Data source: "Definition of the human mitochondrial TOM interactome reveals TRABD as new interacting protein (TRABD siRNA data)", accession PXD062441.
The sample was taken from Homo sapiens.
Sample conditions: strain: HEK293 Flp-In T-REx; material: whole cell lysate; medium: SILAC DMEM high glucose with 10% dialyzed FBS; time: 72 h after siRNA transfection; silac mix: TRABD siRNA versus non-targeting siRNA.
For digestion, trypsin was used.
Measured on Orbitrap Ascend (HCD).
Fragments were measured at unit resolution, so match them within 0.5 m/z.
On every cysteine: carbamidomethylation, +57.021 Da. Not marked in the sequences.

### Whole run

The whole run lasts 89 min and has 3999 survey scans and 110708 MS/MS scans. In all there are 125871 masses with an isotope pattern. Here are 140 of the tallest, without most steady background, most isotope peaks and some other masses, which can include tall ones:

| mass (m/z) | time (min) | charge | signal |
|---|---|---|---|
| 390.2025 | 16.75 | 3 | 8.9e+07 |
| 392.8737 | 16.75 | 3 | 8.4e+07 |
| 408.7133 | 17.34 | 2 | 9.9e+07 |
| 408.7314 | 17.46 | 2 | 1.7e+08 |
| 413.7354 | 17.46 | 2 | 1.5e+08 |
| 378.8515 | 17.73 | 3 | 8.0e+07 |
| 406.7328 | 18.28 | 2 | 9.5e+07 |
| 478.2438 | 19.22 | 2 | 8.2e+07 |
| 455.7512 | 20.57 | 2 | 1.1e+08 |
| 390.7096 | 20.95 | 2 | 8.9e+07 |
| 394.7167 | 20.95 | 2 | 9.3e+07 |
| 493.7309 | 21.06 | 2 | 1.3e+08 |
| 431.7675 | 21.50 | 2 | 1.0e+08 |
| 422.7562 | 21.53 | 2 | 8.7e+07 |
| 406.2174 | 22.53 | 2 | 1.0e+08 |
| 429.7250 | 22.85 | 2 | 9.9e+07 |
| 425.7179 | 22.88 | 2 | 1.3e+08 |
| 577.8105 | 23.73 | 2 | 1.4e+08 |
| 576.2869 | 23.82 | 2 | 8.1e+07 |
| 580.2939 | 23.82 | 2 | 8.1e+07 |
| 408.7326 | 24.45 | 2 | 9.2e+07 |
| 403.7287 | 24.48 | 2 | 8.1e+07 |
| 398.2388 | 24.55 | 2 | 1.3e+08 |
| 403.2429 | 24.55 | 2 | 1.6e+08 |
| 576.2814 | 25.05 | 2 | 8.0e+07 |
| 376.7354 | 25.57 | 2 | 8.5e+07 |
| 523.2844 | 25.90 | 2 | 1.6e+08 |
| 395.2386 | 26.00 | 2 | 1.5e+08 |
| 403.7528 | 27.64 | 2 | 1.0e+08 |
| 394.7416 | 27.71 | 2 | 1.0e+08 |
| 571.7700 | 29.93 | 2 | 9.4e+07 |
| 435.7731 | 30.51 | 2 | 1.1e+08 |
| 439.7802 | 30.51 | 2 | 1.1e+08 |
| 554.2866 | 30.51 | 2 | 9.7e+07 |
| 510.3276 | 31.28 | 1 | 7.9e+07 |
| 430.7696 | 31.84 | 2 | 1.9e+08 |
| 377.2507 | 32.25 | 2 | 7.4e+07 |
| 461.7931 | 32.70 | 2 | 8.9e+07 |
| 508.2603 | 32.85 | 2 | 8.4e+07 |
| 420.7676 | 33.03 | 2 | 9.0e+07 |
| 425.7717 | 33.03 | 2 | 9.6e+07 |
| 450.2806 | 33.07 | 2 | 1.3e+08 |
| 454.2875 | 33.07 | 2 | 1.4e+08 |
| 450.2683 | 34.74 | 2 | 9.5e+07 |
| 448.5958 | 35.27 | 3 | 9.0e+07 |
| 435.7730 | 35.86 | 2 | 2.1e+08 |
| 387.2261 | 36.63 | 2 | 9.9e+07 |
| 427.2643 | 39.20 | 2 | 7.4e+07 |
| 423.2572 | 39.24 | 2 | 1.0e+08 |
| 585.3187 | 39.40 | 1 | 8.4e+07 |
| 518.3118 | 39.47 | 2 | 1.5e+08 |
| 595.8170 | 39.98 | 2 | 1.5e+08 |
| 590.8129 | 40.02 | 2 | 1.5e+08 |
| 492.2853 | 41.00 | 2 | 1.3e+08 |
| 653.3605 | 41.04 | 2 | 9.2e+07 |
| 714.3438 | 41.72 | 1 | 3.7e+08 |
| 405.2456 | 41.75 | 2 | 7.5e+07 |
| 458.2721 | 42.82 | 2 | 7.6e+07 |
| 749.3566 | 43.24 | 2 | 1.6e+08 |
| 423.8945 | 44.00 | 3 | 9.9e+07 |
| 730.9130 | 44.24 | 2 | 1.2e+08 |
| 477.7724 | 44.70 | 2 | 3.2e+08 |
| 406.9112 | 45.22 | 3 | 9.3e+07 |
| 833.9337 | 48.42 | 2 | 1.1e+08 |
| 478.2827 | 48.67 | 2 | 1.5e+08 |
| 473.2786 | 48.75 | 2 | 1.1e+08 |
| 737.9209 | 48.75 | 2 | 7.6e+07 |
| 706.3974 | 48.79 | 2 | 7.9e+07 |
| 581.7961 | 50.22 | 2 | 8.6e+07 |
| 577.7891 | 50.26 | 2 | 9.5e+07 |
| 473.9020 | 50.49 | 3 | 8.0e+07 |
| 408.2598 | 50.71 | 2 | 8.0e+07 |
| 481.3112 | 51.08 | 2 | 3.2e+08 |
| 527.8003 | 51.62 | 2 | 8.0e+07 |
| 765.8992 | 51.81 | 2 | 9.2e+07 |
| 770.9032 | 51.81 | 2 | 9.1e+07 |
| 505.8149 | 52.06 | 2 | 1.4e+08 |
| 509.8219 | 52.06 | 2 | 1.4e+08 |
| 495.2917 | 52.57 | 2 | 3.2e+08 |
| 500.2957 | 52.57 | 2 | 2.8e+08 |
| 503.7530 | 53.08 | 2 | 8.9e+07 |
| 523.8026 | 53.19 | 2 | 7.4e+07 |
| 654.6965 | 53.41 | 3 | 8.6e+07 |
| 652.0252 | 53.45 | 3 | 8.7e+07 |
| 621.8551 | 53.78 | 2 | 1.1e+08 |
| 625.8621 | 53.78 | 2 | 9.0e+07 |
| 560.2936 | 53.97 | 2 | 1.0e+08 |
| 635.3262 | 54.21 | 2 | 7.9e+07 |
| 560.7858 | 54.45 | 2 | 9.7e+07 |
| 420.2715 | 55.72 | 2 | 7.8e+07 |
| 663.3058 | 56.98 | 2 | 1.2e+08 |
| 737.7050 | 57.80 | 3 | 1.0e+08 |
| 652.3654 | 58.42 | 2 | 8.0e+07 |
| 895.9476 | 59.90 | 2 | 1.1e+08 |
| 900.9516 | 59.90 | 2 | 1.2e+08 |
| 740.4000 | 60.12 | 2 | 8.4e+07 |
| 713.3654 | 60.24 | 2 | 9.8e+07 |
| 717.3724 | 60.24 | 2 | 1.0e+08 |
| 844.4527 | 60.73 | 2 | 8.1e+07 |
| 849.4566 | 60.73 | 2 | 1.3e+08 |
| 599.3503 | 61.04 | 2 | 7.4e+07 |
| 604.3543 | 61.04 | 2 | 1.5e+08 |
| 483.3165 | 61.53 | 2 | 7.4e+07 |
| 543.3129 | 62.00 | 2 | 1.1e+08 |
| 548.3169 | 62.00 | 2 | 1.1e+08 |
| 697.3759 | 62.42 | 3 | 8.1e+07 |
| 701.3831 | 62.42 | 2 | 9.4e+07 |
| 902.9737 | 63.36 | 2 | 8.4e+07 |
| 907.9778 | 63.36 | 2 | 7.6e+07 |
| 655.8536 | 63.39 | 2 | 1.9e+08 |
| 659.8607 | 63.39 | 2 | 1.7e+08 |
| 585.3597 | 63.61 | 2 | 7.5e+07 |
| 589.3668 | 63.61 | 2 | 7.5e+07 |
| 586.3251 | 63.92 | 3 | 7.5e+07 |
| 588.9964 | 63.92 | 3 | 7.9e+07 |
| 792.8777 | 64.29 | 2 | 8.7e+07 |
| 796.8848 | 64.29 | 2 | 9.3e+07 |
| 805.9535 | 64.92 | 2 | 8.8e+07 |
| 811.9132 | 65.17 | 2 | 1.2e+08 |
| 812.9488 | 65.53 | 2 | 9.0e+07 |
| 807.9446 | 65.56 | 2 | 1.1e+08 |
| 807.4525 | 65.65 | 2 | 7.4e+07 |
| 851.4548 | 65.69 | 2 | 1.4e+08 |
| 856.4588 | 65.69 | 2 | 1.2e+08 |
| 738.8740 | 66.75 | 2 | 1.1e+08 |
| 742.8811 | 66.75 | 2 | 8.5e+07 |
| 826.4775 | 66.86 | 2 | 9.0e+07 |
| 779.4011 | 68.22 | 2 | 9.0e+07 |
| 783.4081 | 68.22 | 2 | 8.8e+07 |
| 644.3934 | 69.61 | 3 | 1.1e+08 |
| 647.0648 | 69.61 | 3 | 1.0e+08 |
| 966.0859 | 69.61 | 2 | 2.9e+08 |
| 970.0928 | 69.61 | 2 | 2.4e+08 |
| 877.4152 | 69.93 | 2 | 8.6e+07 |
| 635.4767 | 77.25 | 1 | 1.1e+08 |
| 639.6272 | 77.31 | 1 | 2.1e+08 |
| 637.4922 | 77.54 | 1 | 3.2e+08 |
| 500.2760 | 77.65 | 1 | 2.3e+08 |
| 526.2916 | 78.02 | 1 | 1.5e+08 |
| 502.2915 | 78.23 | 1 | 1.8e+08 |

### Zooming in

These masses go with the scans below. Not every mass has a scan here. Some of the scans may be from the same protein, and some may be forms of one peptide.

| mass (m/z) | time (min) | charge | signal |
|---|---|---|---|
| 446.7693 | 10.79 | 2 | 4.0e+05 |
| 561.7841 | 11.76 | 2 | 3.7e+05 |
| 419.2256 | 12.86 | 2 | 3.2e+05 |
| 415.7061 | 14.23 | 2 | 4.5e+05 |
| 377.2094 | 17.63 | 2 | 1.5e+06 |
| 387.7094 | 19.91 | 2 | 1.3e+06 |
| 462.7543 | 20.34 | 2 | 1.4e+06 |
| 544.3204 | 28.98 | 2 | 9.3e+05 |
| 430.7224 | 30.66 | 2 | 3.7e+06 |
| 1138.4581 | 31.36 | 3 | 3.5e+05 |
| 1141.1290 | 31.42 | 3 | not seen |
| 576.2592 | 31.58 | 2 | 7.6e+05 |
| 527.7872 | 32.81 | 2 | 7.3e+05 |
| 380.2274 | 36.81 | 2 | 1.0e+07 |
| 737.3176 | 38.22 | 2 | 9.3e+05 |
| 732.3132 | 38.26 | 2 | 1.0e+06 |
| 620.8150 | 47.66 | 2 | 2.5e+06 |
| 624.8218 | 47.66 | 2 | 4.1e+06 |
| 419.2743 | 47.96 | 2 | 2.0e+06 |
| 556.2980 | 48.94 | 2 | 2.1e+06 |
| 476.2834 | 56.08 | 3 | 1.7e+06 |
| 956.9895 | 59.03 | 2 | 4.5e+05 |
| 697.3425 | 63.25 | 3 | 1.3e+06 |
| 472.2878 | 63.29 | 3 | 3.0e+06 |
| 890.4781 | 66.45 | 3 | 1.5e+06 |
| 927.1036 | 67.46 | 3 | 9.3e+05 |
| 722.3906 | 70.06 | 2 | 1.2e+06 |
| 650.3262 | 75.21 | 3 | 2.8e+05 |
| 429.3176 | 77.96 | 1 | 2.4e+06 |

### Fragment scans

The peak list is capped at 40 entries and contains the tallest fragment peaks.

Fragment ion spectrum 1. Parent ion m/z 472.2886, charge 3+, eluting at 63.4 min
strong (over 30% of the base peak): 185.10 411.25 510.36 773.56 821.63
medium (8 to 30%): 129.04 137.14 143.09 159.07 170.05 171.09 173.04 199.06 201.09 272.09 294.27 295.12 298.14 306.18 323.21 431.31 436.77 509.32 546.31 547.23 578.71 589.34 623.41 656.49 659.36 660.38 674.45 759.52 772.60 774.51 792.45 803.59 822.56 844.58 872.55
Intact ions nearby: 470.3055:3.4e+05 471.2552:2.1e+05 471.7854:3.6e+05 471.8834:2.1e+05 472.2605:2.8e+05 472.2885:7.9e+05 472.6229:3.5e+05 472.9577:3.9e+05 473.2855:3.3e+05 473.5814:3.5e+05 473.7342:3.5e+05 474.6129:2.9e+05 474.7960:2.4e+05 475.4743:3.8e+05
Peak assignments: W immonium (159.07) | b2 (173.04) | y1 (185.10) | b3 (272.09) | y2 (298.14) | y3 (411.25) | y4 (510.36) | y5 (623.41) | b7 (792.45) | y7 (821.63) | y7 M+1 (822.56)
Top hit: DGVWK(+8.01)PTLVILR(+10.01) - 0.99

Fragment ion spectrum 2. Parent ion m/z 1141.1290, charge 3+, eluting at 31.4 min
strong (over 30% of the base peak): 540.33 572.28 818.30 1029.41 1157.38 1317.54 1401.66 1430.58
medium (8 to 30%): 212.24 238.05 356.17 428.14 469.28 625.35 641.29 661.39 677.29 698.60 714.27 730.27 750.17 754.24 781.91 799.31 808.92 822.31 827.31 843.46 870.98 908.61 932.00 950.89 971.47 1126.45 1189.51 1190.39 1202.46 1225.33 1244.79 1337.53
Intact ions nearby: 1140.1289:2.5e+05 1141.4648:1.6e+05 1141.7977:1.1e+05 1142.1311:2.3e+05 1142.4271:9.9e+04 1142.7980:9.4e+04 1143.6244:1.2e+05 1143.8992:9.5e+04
Peak assignments: y2 (212.24) | y4 (469.28) | y5 (540.33) | y6 (641.29) | b9-18 (730.27) | y16^2+ (808.92) | y8 (827.31) | b19^2+ (932.00) | y10 (1029.41) | y11 (1189.51) | y13 (1317.54) | y25^2+ (1337.53) | y14 (1430.58)
Top hit: EGGGDSSASSPTEEEQEQGEIGACSDEGTAQEGK(+8.01) - 0.90

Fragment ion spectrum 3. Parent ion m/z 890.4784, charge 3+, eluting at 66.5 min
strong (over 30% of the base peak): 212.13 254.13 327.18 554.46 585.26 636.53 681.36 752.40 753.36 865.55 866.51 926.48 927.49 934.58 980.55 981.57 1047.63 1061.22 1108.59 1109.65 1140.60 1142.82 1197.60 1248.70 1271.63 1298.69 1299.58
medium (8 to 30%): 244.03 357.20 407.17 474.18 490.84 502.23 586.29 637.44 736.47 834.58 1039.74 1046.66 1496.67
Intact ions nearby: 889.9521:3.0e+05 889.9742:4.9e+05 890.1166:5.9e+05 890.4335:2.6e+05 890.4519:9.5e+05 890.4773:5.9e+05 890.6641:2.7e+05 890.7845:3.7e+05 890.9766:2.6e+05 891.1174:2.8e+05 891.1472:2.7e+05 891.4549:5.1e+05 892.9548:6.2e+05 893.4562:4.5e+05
Peak assignments: none
Top hit: none found

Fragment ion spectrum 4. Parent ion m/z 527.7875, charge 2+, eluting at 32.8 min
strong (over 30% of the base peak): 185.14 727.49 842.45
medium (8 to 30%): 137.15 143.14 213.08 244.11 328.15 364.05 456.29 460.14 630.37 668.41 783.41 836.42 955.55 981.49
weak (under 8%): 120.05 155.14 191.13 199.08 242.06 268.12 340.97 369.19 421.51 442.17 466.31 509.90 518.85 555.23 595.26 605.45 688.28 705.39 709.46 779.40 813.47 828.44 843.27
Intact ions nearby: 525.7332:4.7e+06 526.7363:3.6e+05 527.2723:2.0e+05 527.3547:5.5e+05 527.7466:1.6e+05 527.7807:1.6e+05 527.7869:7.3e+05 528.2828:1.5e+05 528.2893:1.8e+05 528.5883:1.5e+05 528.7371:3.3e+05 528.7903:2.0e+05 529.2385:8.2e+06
Peak assignments: y1-18 (137.15) | y1 (155.14) | a2 (185.14) | b2 (213.08) | y2 (268.12) | b3 (328.15) | y6^2+ (364.05) | y3 (369.19) | precursor-18^2+ (518.85) | y5 (630.37) | b6-18 (668.41) | y6-18 (709.46) | y6 (727.49) | y7 (842.45) | y7 M+1 (843.27) | y8 (955.55)
Top hit: VLDPTCTIK(+8.01) - 0.99

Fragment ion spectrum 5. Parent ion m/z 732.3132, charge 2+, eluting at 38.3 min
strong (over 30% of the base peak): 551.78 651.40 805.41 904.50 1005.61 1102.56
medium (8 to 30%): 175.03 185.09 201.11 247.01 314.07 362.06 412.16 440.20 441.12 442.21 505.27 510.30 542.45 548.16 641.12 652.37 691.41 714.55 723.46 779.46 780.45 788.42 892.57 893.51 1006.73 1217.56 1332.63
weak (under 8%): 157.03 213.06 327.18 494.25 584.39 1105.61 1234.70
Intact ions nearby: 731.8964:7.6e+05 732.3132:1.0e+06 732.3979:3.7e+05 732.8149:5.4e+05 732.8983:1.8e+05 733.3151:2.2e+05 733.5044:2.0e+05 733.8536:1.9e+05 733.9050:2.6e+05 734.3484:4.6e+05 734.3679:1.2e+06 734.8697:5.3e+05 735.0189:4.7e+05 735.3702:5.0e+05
Peak assignments: y1-18 (157.03) | y1 (175.03) | b2 (247.01) | b3 (362.06) | b4-18 (441.12) | y8-18^2+ (494.25) | y4 (505.27) | y9^2+ (551.78) | y5 (691.41) | precursor-18^2+ (723.46) | y6-17 (788.42) | y6 (805.41) | y7 (904.50) | y8 (1005.61) | y8 M+1 (1006.73) | y9 (1102.56) | y10 (1217.56) | y11 (1332.63)
Top hit: MDDPTVNWSNER - 0.99

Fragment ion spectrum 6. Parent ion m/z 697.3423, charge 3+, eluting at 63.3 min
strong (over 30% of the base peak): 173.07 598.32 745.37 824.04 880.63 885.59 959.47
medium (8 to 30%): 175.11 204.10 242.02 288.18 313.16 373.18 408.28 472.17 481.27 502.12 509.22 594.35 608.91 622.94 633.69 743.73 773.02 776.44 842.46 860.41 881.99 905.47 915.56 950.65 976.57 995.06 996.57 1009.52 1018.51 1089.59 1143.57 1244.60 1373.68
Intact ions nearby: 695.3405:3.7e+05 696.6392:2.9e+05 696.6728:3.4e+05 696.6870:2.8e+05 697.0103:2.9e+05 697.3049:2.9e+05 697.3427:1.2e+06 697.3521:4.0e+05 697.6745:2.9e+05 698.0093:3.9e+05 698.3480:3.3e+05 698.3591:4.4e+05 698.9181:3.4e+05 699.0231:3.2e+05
Peak assignments: b2 (173.07) | y2 (242.02) | b4-18 (313.16) | y3 (373.18) | y5 (598.32) | y10^2+ (622.94) | y12^2+ (743.73) | y6 (745.37) | y13^2+ (824.04) | y7-18 (842.46) | y7 (860.41) | y14^2+ (880.63) | y16-18^2+ (950.65) | y16^2+ (959.47) | y17^2+ (995.06) | y8 (996.57) | y9 (1143.57) | y10 (1244.60) | y11 (1373.68)
Top hit: TAGTICLETFK(+8.01)DFPQMGR(+10.01) - 0.99

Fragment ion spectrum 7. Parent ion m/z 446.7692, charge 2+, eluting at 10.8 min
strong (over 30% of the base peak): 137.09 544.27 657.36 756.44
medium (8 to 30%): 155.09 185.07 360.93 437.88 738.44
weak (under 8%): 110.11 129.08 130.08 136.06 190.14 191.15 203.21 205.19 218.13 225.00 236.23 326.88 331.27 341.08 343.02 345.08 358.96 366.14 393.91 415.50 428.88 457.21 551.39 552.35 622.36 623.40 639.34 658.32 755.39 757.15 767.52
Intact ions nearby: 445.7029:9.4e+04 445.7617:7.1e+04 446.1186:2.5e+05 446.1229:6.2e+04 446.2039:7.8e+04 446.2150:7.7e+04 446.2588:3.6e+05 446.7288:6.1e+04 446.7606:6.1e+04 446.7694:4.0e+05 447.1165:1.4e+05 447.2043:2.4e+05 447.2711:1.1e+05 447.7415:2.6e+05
Peak assignments: y1 (185.07) | b2-18 (218.13) | b2 (236.23) | b3-18 (331.27) | precursor-18^2+ (437.88) | y4 (457.21) | y5 (544.27) | y6-18 (639.34) | y6 (657.36) | y6 M+1 (658.32) | y7-18 (738.44) | y7 (756.44)
Top hit: K(+8.01)VISSANR(+10.01) - 0.99

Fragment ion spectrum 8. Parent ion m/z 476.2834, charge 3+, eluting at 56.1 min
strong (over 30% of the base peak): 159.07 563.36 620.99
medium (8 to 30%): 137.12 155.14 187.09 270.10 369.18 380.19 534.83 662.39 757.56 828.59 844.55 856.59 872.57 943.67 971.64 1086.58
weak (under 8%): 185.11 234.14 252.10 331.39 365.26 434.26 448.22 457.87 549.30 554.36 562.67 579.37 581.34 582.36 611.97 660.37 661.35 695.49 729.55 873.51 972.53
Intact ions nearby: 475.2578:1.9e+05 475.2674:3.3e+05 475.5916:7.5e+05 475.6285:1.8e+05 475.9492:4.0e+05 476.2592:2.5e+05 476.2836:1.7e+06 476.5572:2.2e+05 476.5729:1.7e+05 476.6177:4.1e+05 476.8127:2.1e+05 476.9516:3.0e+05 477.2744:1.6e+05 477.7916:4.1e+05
Peak assignments: y1-18 (137.12) | y1 (155.14) | a2 (159.07) | y3^2+ (185.11) | b2 (187.09) | y2-18 (252.10) | y2 (270.10) | y3 (369.18) | y9^2+ (534.83) | y10-18^2+ (554.36) | y10^2+ (563.36) | y11-18^2+ (611.97) | y11^2+ (620.99) | y12-18^2+ (661.35) | y8 (971.64) | y8 M+1 (972.53)
Top hit: SVDGPIR(+10.01)LPIVDK(+8.01) - 0.99

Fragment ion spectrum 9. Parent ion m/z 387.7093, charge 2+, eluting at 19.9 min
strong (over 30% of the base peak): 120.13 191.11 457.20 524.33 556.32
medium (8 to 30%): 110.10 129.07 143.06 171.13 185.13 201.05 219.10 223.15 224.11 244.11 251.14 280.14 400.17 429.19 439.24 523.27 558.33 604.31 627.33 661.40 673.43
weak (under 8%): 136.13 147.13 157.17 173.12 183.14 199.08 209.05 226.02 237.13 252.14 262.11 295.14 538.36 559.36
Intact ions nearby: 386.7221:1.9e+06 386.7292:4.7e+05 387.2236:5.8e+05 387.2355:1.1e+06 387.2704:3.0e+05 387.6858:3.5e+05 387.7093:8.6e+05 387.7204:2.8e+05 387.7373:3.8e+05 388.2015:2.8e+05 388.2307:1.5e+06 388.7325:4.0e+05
Peak assignments: y1 (185.13) | a2 (191.11) | b2-18 (201.05) | b2 (219.10) | y3-18 (295.14) | y4 (400.17) | y5-18 (439.24) | y5 (457.20) | y6-18 (538.36) | y6 (556.32) | y7 (627.33)
Top hit: FAVGSGAR(+10.01) - 0.99

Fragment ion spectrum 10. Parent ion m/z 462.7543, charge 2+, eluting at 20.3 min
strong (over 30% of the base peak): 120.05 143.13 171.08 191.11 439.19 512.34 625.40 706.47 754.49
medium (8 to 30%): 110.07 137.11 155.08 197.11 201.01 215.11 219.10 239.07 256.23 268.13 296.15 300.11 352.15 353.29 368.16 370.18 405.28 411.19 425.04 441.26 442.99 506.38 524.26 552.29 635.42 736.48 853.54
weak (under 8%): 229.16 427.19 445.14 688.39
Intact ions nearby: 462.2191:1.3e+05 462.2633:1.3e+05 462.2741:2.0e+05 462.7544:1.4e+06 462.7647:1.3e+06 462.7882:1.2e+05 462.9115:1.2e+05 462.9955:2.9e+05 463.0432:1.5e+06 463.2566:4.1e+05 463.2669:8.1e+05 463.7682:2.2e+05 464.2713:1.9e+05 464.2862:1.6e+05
Peak assignments: H immonium (110.07) | F immonium (120.05) | y1-18 (137.11) | y1 (155.08) | a2 (191.11) | b2 (219.10) | y2 (268.13) | y3 (405.28) | y7^2+ (427.19) | y4 (506.38) | y5 (635.42) | y6-18 (688.39) | y6 (706.47) | y7 (853.54)
Top hit: AFAETHIK(+8.01) - 0.99

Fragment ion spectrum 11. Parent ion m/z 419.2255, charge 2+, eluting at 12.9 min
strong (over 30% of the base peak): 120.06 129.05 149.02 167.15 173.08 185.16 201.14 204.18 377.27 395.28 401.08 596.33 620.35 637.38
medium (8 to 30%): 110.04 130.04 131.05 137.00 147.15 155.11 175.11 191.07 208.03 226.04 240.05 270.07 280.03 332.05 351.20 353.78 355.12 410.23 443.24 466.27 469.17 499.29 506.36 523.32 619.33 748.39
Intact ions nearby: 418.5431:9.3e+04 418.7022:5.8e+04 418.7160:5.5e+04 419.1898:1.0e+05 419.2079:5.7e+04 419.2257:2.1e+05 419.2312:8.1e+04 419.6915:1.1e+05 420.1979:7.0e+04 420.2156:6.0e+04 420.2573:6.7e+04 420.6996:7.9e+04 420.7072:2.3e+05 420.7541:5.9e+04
Peak assignments: y1-18 (167.15) | a2 (173.08) | y1 (185.16) | b2 (201.14) | y3-18 (377.27) | y3 (395.28) | precursor-18^2+ (410.23) | b4 (443.24) | y4 (523.32) | y5-18 (619.33) | y5 (637.38) | y6-18 (748.39)
Top hit: AENQPIR(+10.01) - 0.99

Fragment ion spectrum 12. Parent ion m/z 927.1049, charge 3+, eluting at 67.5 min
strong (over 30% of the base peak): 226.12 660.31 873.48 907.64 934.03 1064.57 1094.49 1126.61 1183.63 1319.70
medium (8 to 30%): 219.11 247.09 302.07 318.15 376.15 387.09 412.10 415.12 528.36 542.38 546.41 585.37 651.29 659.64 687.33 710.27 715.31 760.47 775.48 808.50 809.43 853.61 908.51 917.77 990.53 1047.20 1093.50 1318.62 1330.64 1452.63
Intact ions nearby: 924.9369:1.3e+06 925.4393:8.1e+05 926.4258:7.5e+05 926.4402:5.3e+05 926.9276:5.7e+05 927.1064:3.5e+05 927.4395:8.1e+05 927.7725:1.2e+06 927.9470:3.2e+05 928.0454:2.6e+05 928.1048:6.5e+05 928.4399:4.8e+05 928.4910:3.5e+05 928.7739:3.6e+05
Peak assignments: b6 (687.33) | y7 (853.61) | y16^2+ (934.03) | y17^2+ (990.53) | y18^2+ (1047.20) | y9 (1064.57) | y12 (1452.63)
Top hit: GIEEEEILPGFILCDPNNLCHSGR(+10.01) - 0.90

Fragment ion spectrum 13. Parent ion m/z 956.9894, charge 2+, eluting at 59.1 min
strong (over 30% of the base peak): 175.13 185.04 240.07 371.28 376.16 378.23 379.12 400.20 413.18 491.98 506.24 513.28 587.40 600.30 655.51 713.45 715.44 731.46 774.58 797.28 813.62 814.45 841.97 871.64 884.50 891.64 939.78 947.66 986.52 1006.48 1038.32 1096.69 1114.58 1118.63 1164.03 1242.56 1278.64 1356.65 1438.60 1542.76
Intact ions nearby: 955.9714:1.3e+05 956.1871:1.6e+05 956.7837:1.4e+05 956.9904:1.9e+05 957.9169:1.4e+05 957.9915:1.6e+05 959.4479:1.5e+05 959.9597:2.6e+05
Peak assignments: y1 (185.04) | b3-18 (240.07) | b4 (371.28) | y3 (400.20) | y4 (513.28) | y5 (600.30) | y6 (713.45) | y8 (871.64) | precursor-18^2+ (947.66) | y9 (986.52) | y10 (1114.58) | y11 (1242.56) | y12 (1356.65) | y13 (1542.76)
Top hit: GSLLWNQQDGTLSLSQR(+10.01) - 0.99

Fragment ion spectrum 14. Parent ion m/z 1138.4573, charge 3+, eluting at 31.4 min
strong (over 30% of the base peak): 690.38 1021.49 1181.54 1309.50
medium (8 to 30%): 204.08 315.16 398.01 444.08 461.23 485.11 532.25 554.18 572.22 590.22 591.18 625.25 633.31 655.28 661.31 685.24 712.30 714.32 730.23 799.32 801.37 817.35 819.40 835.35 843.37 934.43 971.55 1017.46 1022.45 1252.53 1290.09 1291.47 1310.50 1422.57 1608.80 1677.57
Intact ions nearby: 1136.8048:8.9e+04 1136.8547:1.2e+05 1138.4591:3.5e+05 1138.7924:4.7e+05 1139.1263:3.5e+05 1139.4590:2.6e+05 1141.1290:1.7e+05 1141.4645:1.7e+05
Against scan 2, this peptide measures about 8.02 Da lighter. Shifted by that mass: that scan's y2 to 204.08, y4 to 461.23, y5 to 532.25, y6 to 633.31, y8 to 819.40.
Peak assignments: y2 (204.08) | y3-18 (315.16) | y4 (461.23) | b6-18 (485.11) | y5 (532.25) | b7-18 (572.22) | b7 (590.22) | y11^2+ (591.18) | y6 (633.31) | y13^2+ (655.28) | b8 (661.31) | y7 (690.38) | y14^2+ (712.30) | b9-18 (730.23) | y8-18 (801.37) | b10-18 (817.35) | y8 (819.40) | b10 (835.35) | y9 (934.43) | y10 (1021.49) | y10 M+1 (1022.45) | y11 (1181.54) | y12 (1252.53) | y24^2+ (1290.09) | b14 (1291.47) | y13 (1309.50) | y13 M+1 (1310.50) | y14 (1422.57) | y16 (1608.80) | b17 (1677.57)
Top hit: EGGGDSSASSPTEEEQEQGEIGACSDEGTAQEGK - 0.99

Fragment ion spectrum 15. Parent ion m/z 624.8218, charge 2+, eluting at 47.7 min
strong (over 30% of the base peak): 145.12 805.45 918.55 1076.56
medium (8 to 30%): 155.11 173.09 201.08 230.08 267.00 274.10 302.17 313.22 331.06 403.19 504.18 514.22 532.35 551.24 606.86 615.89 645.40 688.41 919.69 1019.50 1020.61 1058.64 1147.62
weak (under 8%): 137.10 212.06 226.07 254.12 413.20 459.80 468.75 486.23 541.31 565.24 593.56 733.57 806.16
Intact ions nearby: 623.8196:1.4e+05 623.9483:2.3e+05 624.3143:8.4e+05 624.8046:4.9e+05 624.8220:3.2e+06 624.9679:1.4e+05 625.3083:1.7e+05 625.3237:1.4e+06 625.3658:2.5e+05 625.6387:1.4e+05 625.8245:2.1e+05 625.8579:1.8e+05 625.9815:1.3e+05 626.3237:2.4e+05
Compared with scan 6, this peptide measures about 841.38 Da lighter. Shared peaks include scan 6's b2. Moved by the same mass, divided by the ion's charge: scan 6's y9 to 302.17 (y2 here), y11 to 532.35 (y4 here), y14^2+ to 459.80 (y7^2+ here).
Peak assignments: y1-18 (137.10) | a2 (145.12) | y1 or b2-18 (155.11) | b2 (173.09) | b3-18 (212.06) | b3 (230.08) | y2 (302.17) | b4-18 (313.22) | b4 (331.06) | y3 or y6^2+ (403.19) | y7^2+ (459.80) | y4-18 (514.22) | y4 (532.35) | y10-18^2+ (565.24) | precursor-18^2+ (615.89) | y5 (645.40) | y6 (805.45) | y7 (918.55) | y7 M+1 (919.69) | y8 (1019.50) | y8 M+1 (1020.61) | y9-18 (1058.64) | y9 (1076.56) | y10 (1147.62)
Top hit: TAGTICLETFK(+8.01) - 0.99

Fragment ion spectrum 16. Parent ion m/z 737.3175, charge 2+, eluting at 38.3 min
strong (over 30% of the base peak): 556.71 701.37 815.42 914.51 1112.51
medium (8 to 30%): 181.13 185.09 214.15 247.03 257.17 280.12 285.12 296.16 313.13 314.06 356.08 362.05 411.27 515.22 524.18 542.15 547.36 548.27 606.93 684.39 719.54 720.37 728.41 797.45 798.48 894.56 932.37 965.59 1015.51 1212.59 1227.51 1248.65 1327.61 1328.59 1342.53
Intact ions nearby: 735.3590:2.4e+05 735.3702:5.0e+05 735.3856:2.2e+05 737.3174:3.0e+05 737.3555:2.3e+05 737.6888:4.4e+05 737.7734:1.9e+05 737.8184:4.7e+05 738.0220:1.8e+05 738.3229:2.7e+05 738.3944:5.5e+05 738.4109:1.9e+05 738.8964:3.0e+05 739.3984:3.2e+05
Compared with scan 5, this peptide measures about 10.01 Da heavier. Recurring here: that scan's b2 and b3. Moved by the same mass: that scan's y1 to 185.09, y4 to 515.22, y5 to 701.37, y6 to 815.42, y7 to 914.51.
Peak assignments: y1 (185.09) | b2 (247.03) | y2-18 (296.16) | y2 (314.06) | b3 (362.05) | y3-17 (411.27) | y4 (515.22) | b5-18 (542.15) | y9^2+ (556.71) | y5 (701.37) | precursor-18^2+ (728.41) | y6 (815.42) | y7 (914.51) | y8 (1015.51) | y9 (1112.51) | y10 (1227.51) | y11 (1342.53)
Top hit: MDDPTVNWSNER(+10.01) - 0.99

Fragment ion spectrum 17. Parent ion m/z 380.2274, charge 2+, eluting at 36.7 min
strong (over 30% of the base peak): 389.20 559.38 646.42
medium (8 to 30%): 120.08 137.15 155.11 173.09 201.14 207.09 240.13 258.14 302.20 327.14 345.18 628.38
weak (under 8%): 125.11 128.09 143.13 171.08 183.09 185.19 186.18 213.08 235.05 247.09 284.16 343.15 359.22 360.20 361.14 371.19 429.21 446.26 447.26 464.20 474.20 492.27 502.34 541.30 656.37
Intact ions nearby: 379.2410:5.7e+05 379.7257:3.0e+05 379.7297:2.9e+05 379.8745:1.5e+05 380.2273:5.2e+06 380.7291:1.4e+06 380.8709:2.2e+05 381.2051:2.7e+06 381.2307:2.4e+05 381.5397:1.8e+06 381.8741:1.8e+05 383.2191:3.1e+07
Peak assignments: F immonium (120.08) | y1-18 (137.15) | y1 (155.11) | a2 (173.09) | b2-18 (183.09) | b2 (201.14) | b3-18 (240.13) | b3 (258.14) | y2-18 (284.16) | y2 (302.20) | y3 (389.20) | y4 (502.34) | y5-18 (541.30) | y5 (559.38) | y6-18 (628.38) | y6 (646.42)
Top hit: LSGLSFK(+8.01) - 0.99

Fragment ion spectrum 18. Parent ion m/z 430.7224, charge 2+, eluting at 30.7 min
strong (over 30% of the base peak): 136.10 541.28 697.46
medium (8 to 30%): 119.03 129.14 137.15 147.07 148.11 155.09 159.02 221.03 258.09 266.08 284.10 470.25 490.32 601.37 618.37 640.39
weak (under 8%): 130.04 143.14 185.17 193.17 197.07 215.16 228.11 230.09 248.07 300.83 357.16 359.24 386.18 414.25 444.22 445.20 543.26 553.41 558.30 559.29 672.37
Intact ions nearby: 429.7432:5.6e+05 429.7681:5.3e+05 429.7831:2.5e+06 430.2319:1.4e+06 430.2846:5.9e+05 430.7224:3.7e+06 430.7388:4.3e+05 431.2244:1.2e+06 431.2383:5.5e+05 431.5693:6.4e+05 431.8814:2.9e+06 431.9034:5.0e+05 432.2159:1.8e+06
Peak assignments: y1 (155.09) | W immonium (159.02) | a2 (193.17) | b2 (221.03) | y2-18 (266.08) | y2 (284.10) | y3 (470.25) | y4 (541.28) | b5-18 (559.29) | y5 (640.39) | y6 (697.46)
Top hit: YGVAWEK(+8.01) - 0.99

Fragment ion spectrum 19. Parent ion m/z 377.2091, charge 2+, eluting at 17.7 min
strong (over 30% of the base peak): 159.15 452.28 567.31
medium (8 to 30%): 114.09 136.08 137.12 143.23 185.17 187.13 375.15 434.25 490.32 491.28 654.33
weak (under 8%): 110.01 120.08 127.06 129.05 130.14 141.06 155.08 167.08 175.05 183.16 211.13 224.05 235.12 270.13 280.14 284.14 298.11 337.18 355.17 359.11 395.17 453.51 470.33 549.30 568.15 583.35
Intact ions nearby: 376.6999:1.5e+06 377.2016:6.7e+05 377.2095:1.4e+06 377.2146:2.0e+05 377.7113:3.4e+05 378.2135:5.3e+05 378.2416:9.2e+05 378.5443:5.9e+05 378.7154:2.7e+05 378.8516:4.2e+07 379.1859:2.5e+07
Peak assignments: a2 (159.15) | y1-18 (167.08) | y1 (185.17) | b2 (187.13) | y2-18 (280.14) | y2 (298.11) | b4 (359.11) | y3 (395.17) | y4-18 (434.25) | y4 (452.28) | y5-18 (549.30) | y5 (567.31) | y5 M+1 (568.15)
Top hit: SVDGPIR(+10.01) - 0.99

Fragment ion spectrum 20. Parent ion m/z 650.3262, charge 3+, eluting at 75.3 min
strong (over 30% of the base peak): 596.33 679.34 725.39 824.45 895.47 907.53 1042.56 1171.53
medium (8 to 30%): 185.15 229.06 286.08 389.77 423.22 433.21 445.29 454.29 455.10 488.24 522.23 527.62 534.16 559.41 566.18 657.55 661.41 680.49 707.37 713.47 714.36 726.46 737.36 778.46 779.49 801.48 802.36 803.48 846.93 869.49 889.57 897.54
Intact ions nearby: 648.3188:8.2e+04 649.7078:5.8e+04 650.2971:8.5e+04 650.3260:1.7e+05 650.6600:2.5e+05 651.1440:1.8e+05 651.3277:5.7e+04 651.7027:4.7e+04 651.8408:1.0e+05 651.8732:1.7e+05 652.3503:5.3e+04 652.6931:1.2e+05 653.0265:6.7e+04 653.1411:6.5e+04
Peak assignments: y1 (185.15) | a2 (229.06) | y2 (286.08) | b7^2+ (389.77) | a4 (423.22) | y3 or b4-18 (433.21) | b8-18^2+ (445.29) | b8^2+ (454.29) | y8^2+ (522.23) | b5 (566.18) | y4 (596.33) | b6-18 (661.41) | b6 (679.34) | b6 M+1 (680.49) | y5-18 (707.37) | y5 (725.39) | y5 M+1 (726.46) | b7 (778.46) | y6 (824.45) | y14^2+ (846.93) | y7 (895.47) | b8 (907.53) | y8 (1042.56) | y9 (1171.53)
Top hit: QQPPDLVEFAVEYFTR(+10.01) - 0.99

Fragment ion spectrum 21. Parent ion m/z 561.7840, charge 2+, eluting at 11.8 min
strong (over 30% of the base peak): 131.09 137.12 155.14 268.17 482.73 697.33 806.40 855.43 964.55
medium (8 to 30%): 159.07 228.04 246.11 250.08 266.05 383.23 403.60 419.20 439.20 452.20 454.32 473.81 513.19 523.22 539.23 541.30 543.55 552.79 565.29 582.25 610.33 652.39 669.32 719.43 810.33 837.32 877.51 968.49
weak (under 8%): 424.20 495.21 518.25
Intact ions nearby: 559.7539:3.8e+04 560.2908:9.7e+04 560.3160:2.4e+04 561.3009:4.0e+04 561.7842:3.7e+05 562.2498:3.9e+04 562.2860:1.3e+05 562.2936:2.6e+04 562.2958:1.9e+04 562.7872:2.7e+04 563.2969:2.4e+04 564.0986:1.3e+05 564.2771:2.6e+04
Peak assignments: a2 (131.09) | y1-18 (137.12) | y1 (155.14) | b2 (159.07) | b3-18 (228.04) | b3 (246.11) | y2 (268.17) | y3 (383.23) | y8^2+ (439.20) | y4 (454.32) | y9-18^2+ (473.81) | y9^2+ (482.73) | y10^2+ (518.25) | b6-18 (523.22) | b6 (541.30) | precursor-18^2+ (552.79) | y5-17 (565.29) | y5 (582.25) | b7-17 (652.39) | b7 (669.32) | y6 (719.43) | y7 (806.40) | b9-18 (837.32) | b9 (855.43) | y8 (877.51) | y9 (964.55) | b10 (968.49)
Top hit: SASASHQADIK(+8.01) - 0.99

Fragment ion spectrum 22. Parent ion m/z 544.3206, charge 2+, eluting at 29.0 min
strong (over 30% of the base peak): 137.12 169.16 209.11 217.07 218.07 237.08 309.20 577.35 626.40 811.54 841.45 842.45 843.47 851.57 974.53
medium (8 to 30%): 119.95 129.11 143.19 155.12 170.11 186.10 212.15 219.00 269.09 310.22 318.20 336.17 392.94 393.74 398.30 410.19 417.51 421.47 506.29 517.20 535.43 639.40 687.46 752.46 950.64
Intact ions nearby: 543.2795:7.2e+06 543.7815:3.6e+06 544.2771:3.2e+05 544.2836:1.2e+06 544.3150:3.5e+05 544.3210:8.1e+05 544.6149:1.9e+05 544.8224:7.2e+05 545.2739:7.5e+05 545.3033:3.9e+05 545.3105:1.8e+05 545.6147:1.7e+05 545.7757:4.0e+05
Peak assignments: y1-18 (137.12) | y1 (155.12) | a2 (209.11) | b2 (237.08) | y2 (269.09) | b3-18 (318.20) | b3 (336.17) | y3 (398.30) | b8^2+ (410.19) | b5 (506.29) | precursor-18^2+ (535.43) | b6 (577.35) | y6 (639.40) | y7 (752.46) | y8 (851.57) | y9 (950.64)
Top hit: HVVLGAIENK(+8.01) - 0.99

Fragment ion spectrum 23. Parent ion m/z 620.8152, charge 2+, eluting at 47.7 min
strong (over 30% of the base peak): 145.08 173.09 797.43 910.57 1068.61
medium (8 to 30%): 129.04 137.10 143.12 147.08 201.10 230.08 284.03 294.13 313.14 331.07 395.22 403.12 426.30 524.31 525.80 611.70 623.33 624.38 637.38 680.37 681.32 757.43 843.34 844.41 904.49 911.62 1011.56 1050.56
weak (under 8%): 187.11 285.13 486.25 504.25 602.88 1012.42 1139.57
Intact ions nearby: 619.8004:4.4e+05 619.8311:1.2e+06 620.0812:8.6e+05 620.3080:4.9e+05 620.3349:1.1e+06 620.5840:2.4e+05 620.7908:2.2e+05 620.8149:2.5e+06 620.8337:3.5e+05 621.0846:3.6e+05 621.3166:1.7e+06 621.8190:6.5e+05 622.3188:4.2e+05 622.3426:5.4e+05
Relative to scan 15, this peptide measures about 8.01 Da lighter. Shared peaks include scan 15's b2, b3 and b4. Shifted by that mass: that scan's y2 to 294.13, y4 to 524.31, y5 to 637.38, y6 to 797.43, y7 to 910.57.
Peak assignments: y1-18 (129.04) | a2 (145.08) | y1 (147.08) | b2 (173.09) | b3 (230.08) | y2 (294.13) | b4-18 (313.14) | b4 (331.07) | y3 (395.22) | b5-18 (426.30) | y4 (524.31) | y9-18^2+ (525.80) | precursor-18^2+ (611.70) | y5 (637.38) | y6 (797.43) | y7 (910.57) | y7 M+1 (911.62) | y8 (1011.56) | y8 M+1 (1012.42) | y9-18 (1050.56) | y9 (1068.61) | y10 (1139.57)
Top hit: TAGTICLETFK - 0.99

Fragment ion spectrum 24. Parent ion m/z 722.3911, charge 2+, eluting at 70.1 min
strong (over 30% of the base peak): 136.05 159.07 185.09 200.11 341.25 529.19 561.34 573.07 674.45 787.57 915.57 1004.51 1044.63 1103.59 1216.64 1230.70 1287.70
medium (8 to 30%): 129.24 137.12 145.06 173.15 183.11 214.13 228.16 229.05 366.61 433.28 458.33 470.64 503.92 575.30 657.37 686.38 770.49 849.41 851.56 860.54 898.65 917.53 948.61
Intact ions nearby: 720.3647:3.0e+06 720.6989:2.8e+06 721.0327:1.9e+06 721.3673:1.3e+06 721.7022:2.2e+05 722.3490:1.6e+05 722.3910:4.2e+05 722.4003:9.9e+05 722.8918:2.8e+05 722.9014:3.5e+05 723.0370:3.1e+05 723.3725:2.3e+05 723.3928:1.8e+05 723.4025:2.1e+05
Peak assignments: W immonium (159.07) | y1 (185.09) | a2 (200.11) | b2 (228.16) | b3 (341.25) | y5-17 (657.37) | y5 (674.45) | b7 (770.49) | y6 (860.54) | y7 (917.53) | y8 (1004.51) | y9 (1103.59) | y10 (1216.64)
Top hit: NLLVSGWWGFVR(+10.01) - 0.99

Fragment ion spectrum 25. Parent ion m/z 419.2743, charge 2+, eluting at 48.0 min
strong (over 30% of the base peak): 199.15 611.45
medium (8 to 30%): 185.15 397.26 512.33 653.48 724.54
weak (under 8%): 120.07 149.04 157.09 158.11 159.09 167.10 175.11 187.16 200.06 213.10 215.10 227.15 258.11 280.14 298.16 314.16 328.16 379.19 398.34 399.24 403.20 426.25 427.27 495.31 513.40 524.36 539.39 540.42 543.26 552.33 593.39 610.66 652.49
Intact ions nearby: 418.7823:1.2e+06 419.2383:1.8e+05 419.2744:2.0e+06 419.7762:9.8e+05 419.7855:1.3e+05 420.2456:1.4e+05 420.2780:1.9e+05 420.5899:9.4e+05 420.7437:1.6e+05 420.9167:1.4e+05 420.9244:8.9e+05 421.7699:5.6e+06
Peak assignments: y1-18 (167.10) | y1 (185.15) | a2 (199.15) | b2 (227.15) | b4 (427.27) | a5 (512.33) | y5-18 (593.39) | y5 (611.45) | b6 (653.48) | y6 (724.54)
Top hit: LLAEILR(+10.01) - 0.65 / LLAELLR(+10.01) - 0.30
The sequence fits with Ile and with Leu.

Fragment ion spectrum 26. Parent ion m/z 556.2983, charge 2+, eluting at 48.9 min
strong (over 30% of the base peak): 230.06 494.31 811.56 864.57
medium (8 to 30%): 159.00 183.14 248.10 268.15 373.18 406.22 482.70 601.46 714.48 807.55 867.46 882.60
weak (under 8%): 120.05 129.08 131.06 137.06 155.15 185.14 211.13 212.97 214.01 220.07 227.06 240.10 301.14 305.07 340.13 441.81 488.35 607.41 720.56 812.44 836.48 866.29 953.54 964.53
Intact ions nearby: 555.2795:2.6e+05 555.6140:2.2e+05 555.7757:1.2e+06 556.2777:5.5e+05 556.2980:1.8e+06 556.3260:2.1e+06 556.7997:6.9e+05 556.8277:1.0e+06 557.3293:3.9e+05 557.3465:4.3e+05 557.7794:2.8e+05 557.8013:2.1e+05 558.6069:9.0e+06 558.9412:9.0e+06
Peak assignments: y1-18 (137.06) | y1 (155.15) | a2 (220.07) | b2-18 (230.06) | b2 (248.10) | y2 (268.15) | b3 (305.07) | y4 (494.31) | y5 (607.41) | y6 (720.56) | y7 (807.55) | y8 (864.57)
Top hit: SCGSLLPELK(+8.01) - 0.99

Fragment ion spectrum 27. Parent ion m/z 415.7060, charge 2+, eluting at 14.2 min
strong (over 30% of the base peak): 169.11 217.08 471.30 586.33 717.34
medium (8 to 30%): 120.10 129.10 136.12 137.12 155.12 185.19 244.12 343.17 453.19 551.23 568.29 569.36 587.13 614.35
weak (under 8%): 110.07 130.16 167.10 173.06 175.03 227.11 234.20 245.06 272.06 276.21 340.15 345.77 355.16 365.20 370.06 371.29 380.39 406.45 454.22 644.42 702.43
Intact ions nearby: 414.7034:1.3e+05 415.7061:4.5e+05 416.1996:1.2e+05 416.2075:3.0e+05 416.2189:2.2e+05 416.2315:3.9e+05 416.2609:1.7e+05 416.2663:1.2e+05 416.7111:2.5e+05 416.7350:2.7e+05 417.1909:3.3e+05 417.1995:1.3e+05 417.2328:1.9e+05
Peak assignments: y1-18 (167.10) | y1 (185.19) | a2 (217.08) | b2-18 (227.11) | y2 (272.06) | y3 (343.17) | y4-18 (453.19) | y4 (471.30) | y5-18 (568.29) | y5 (586.33) | y5 M+1 (587.13) | y6 (717.34)
Top hit: LMDQASR(+10.01) - 0.99

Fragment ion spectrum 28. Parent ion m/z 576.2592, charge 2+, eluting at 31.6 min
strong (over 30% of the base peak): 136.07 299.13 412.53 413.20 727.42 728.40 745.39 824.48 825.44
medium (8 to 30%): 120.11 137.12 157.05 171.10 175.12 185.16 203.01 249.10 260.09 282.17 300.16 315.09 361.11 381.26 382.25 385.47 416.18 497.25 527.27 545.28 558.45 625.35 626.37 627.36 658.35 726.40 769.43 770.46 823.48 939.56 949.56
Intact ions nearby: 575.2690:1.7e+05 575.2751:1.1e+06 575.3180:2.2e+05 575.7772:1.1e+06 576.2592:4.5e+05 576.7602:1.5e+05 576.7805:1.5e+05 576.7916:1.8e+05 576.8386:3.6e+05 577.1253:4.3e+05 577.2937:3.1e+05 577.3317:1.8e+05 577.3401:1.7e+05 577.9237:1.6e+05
Peak assignments: F immonium (120.11) | a2 (175.12) | b2-18 (185.16) | b2 (203.01) | b3 (260.09) | y2 (315.09) | y3 (416.18) | y4-18 (527.27) | y4 (545.28) | y5 (658.35) | y6 (745.39) | y8 (949.56)
Top hit: SDGFSIETCK(+8.01) - 0.99

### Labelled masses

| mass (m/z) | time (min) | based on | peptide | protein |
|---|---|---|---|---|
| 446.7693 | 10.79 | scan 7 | K(+8.01)VISSANR(+10.01) | RPL8 |
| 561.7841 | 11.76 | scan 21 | SASASHQADIK(+8.01) | LBR |
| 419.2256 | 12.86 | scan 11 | AENQPIR(+10.01) | LRPPRC |
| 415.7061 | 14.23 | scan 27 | LMDQASR(+10.01) | NAA10 (or a close relative) |
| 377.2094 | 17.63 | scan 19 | SVDGPIR(+10.01) | GSPT1 |
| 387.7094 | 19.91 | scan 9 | FAVGSGAR(+10.01) | ARPC1A |
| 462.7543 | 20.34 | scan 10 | AFAETHIK(+8.01) | LRPPRC |
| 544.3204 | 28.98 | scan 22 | HVVLGAIENK(+8.01) | NAA10 |
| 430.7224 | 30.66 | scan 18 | YGVAWEK(+8.01) | LBR |
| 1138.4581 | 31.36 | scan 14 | EGGGDSSASSPTEEEQEQGEIGACSDEGTAQEGK | MARCKSL1 |
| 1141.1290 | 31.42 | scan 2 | EGGGDSSASSPTEEEQEQGEIGACSDEGTAQEGK(+8.01) | MARCKSL1 |
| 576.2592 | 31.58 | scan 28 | SDGFSIETCK(+8.01) | CAPN2 |
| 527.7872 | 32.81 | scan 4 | VLDPTCTIK(+8.01) | UTP15 |
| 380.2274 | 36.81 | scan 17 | LSGLSFK(+8.01) | MARCKSL1 |
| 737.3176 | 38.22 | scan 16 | MDDPTVNWSNER(+10.01) | GSPT1 |
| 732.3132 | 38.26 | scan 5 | MDDPTVNWSNER | GSPT1 |
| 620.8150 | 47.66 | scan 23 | TAGTICLETFK | GSPT1 (or a close relative) |
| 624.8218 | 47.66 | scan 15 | TAGTICLETFK(+8.01) | GSPT1 (or a close relative) |
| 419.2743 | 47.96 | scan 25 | LLAEILR(+10.01) (I or L uncertain) | LRPPRC (or a close relative) |
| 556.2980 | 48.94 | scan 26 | SCGSLLPELK(+8.01) | LRPPRC |
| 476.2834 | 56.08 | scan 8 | SVDGPIR(+10.01)LPIVDK(+8.01) | GSPT1 |
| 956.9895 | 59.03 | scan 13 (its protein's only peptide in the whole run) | GSLLWNQQDGTLSLSQR(+10.01) | EMC10 (rests on one peptide) |
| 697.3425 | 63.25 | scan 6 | TAGTICLETFK(+8.01)DFPQMGR(+10.01) | GSPT1 (or a close relative) |
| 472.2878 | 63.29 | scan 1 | DGVWK(+8.01)PTLVILR(+10.01) | ARPC1A |
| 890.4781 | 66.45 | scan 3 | unknown | - |
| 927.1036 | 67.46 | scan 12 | GIEEEEILPGFILCDPNNLCHSGR(+10.01) | GSPT1 |
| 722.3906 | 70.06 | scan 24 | NLLVSGWWGFVR(+10.01) | LBR |
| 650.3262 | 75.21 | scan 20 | QQPPDLVEFAVEYFTR(+10.01) | PRKAR2A |
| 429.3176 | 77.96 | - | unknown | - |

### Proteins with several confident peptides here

- Scans 1 and 9: 2 peptides of Actin-related protein 2/3 complex subunit 1A (ARPC1A, Q92747). These scans cover residues 83-94 and 111-118 of its 370 residues.
- Scans 2, 14 and 17: 2 peptides of MARCKS-related protein (MARCKSL1, P49006). These scans cover residues 100-106 and 111-144 of its 195 residues.
- Scans 5, 6, 8, 12, 15, 16, 19 and 23: 6 peptides of Eukaryotic peptide chain release factor GTP-binding subunit ERF3A (GSPT1, P15170). These scans cover residues 222-233, 297-309, 368-391 and 459-476 of its 499 residues. 2 of the peptides could also come from a close relative.
- Scans 10, 11, 25 and 26: 4 peptides of Leucine-rich PPR motif-containing protein, mitochondrial (LRPPRC, P42704). These scans cover residues 129-138, 673-679, 995-1001 and 1091-1098 of its 1394 residues. 1 of the peptides could also come from a close relative.
- Scans 18, 21 and 24: 3 peptides of Delta(14)-sterol reductase LBR (LBR, Q14739). These scans cover residues 97-107, 533-544 and 595-601 of its 615 residues.
- Scans 22 and 27: 2 peptides of N-alpha-acetyltransferase 10 (NAA10, P41227). These scans cover residues 90-96 and 170-179 of its 235 residues. 1 of the peptides could also come from a close relative.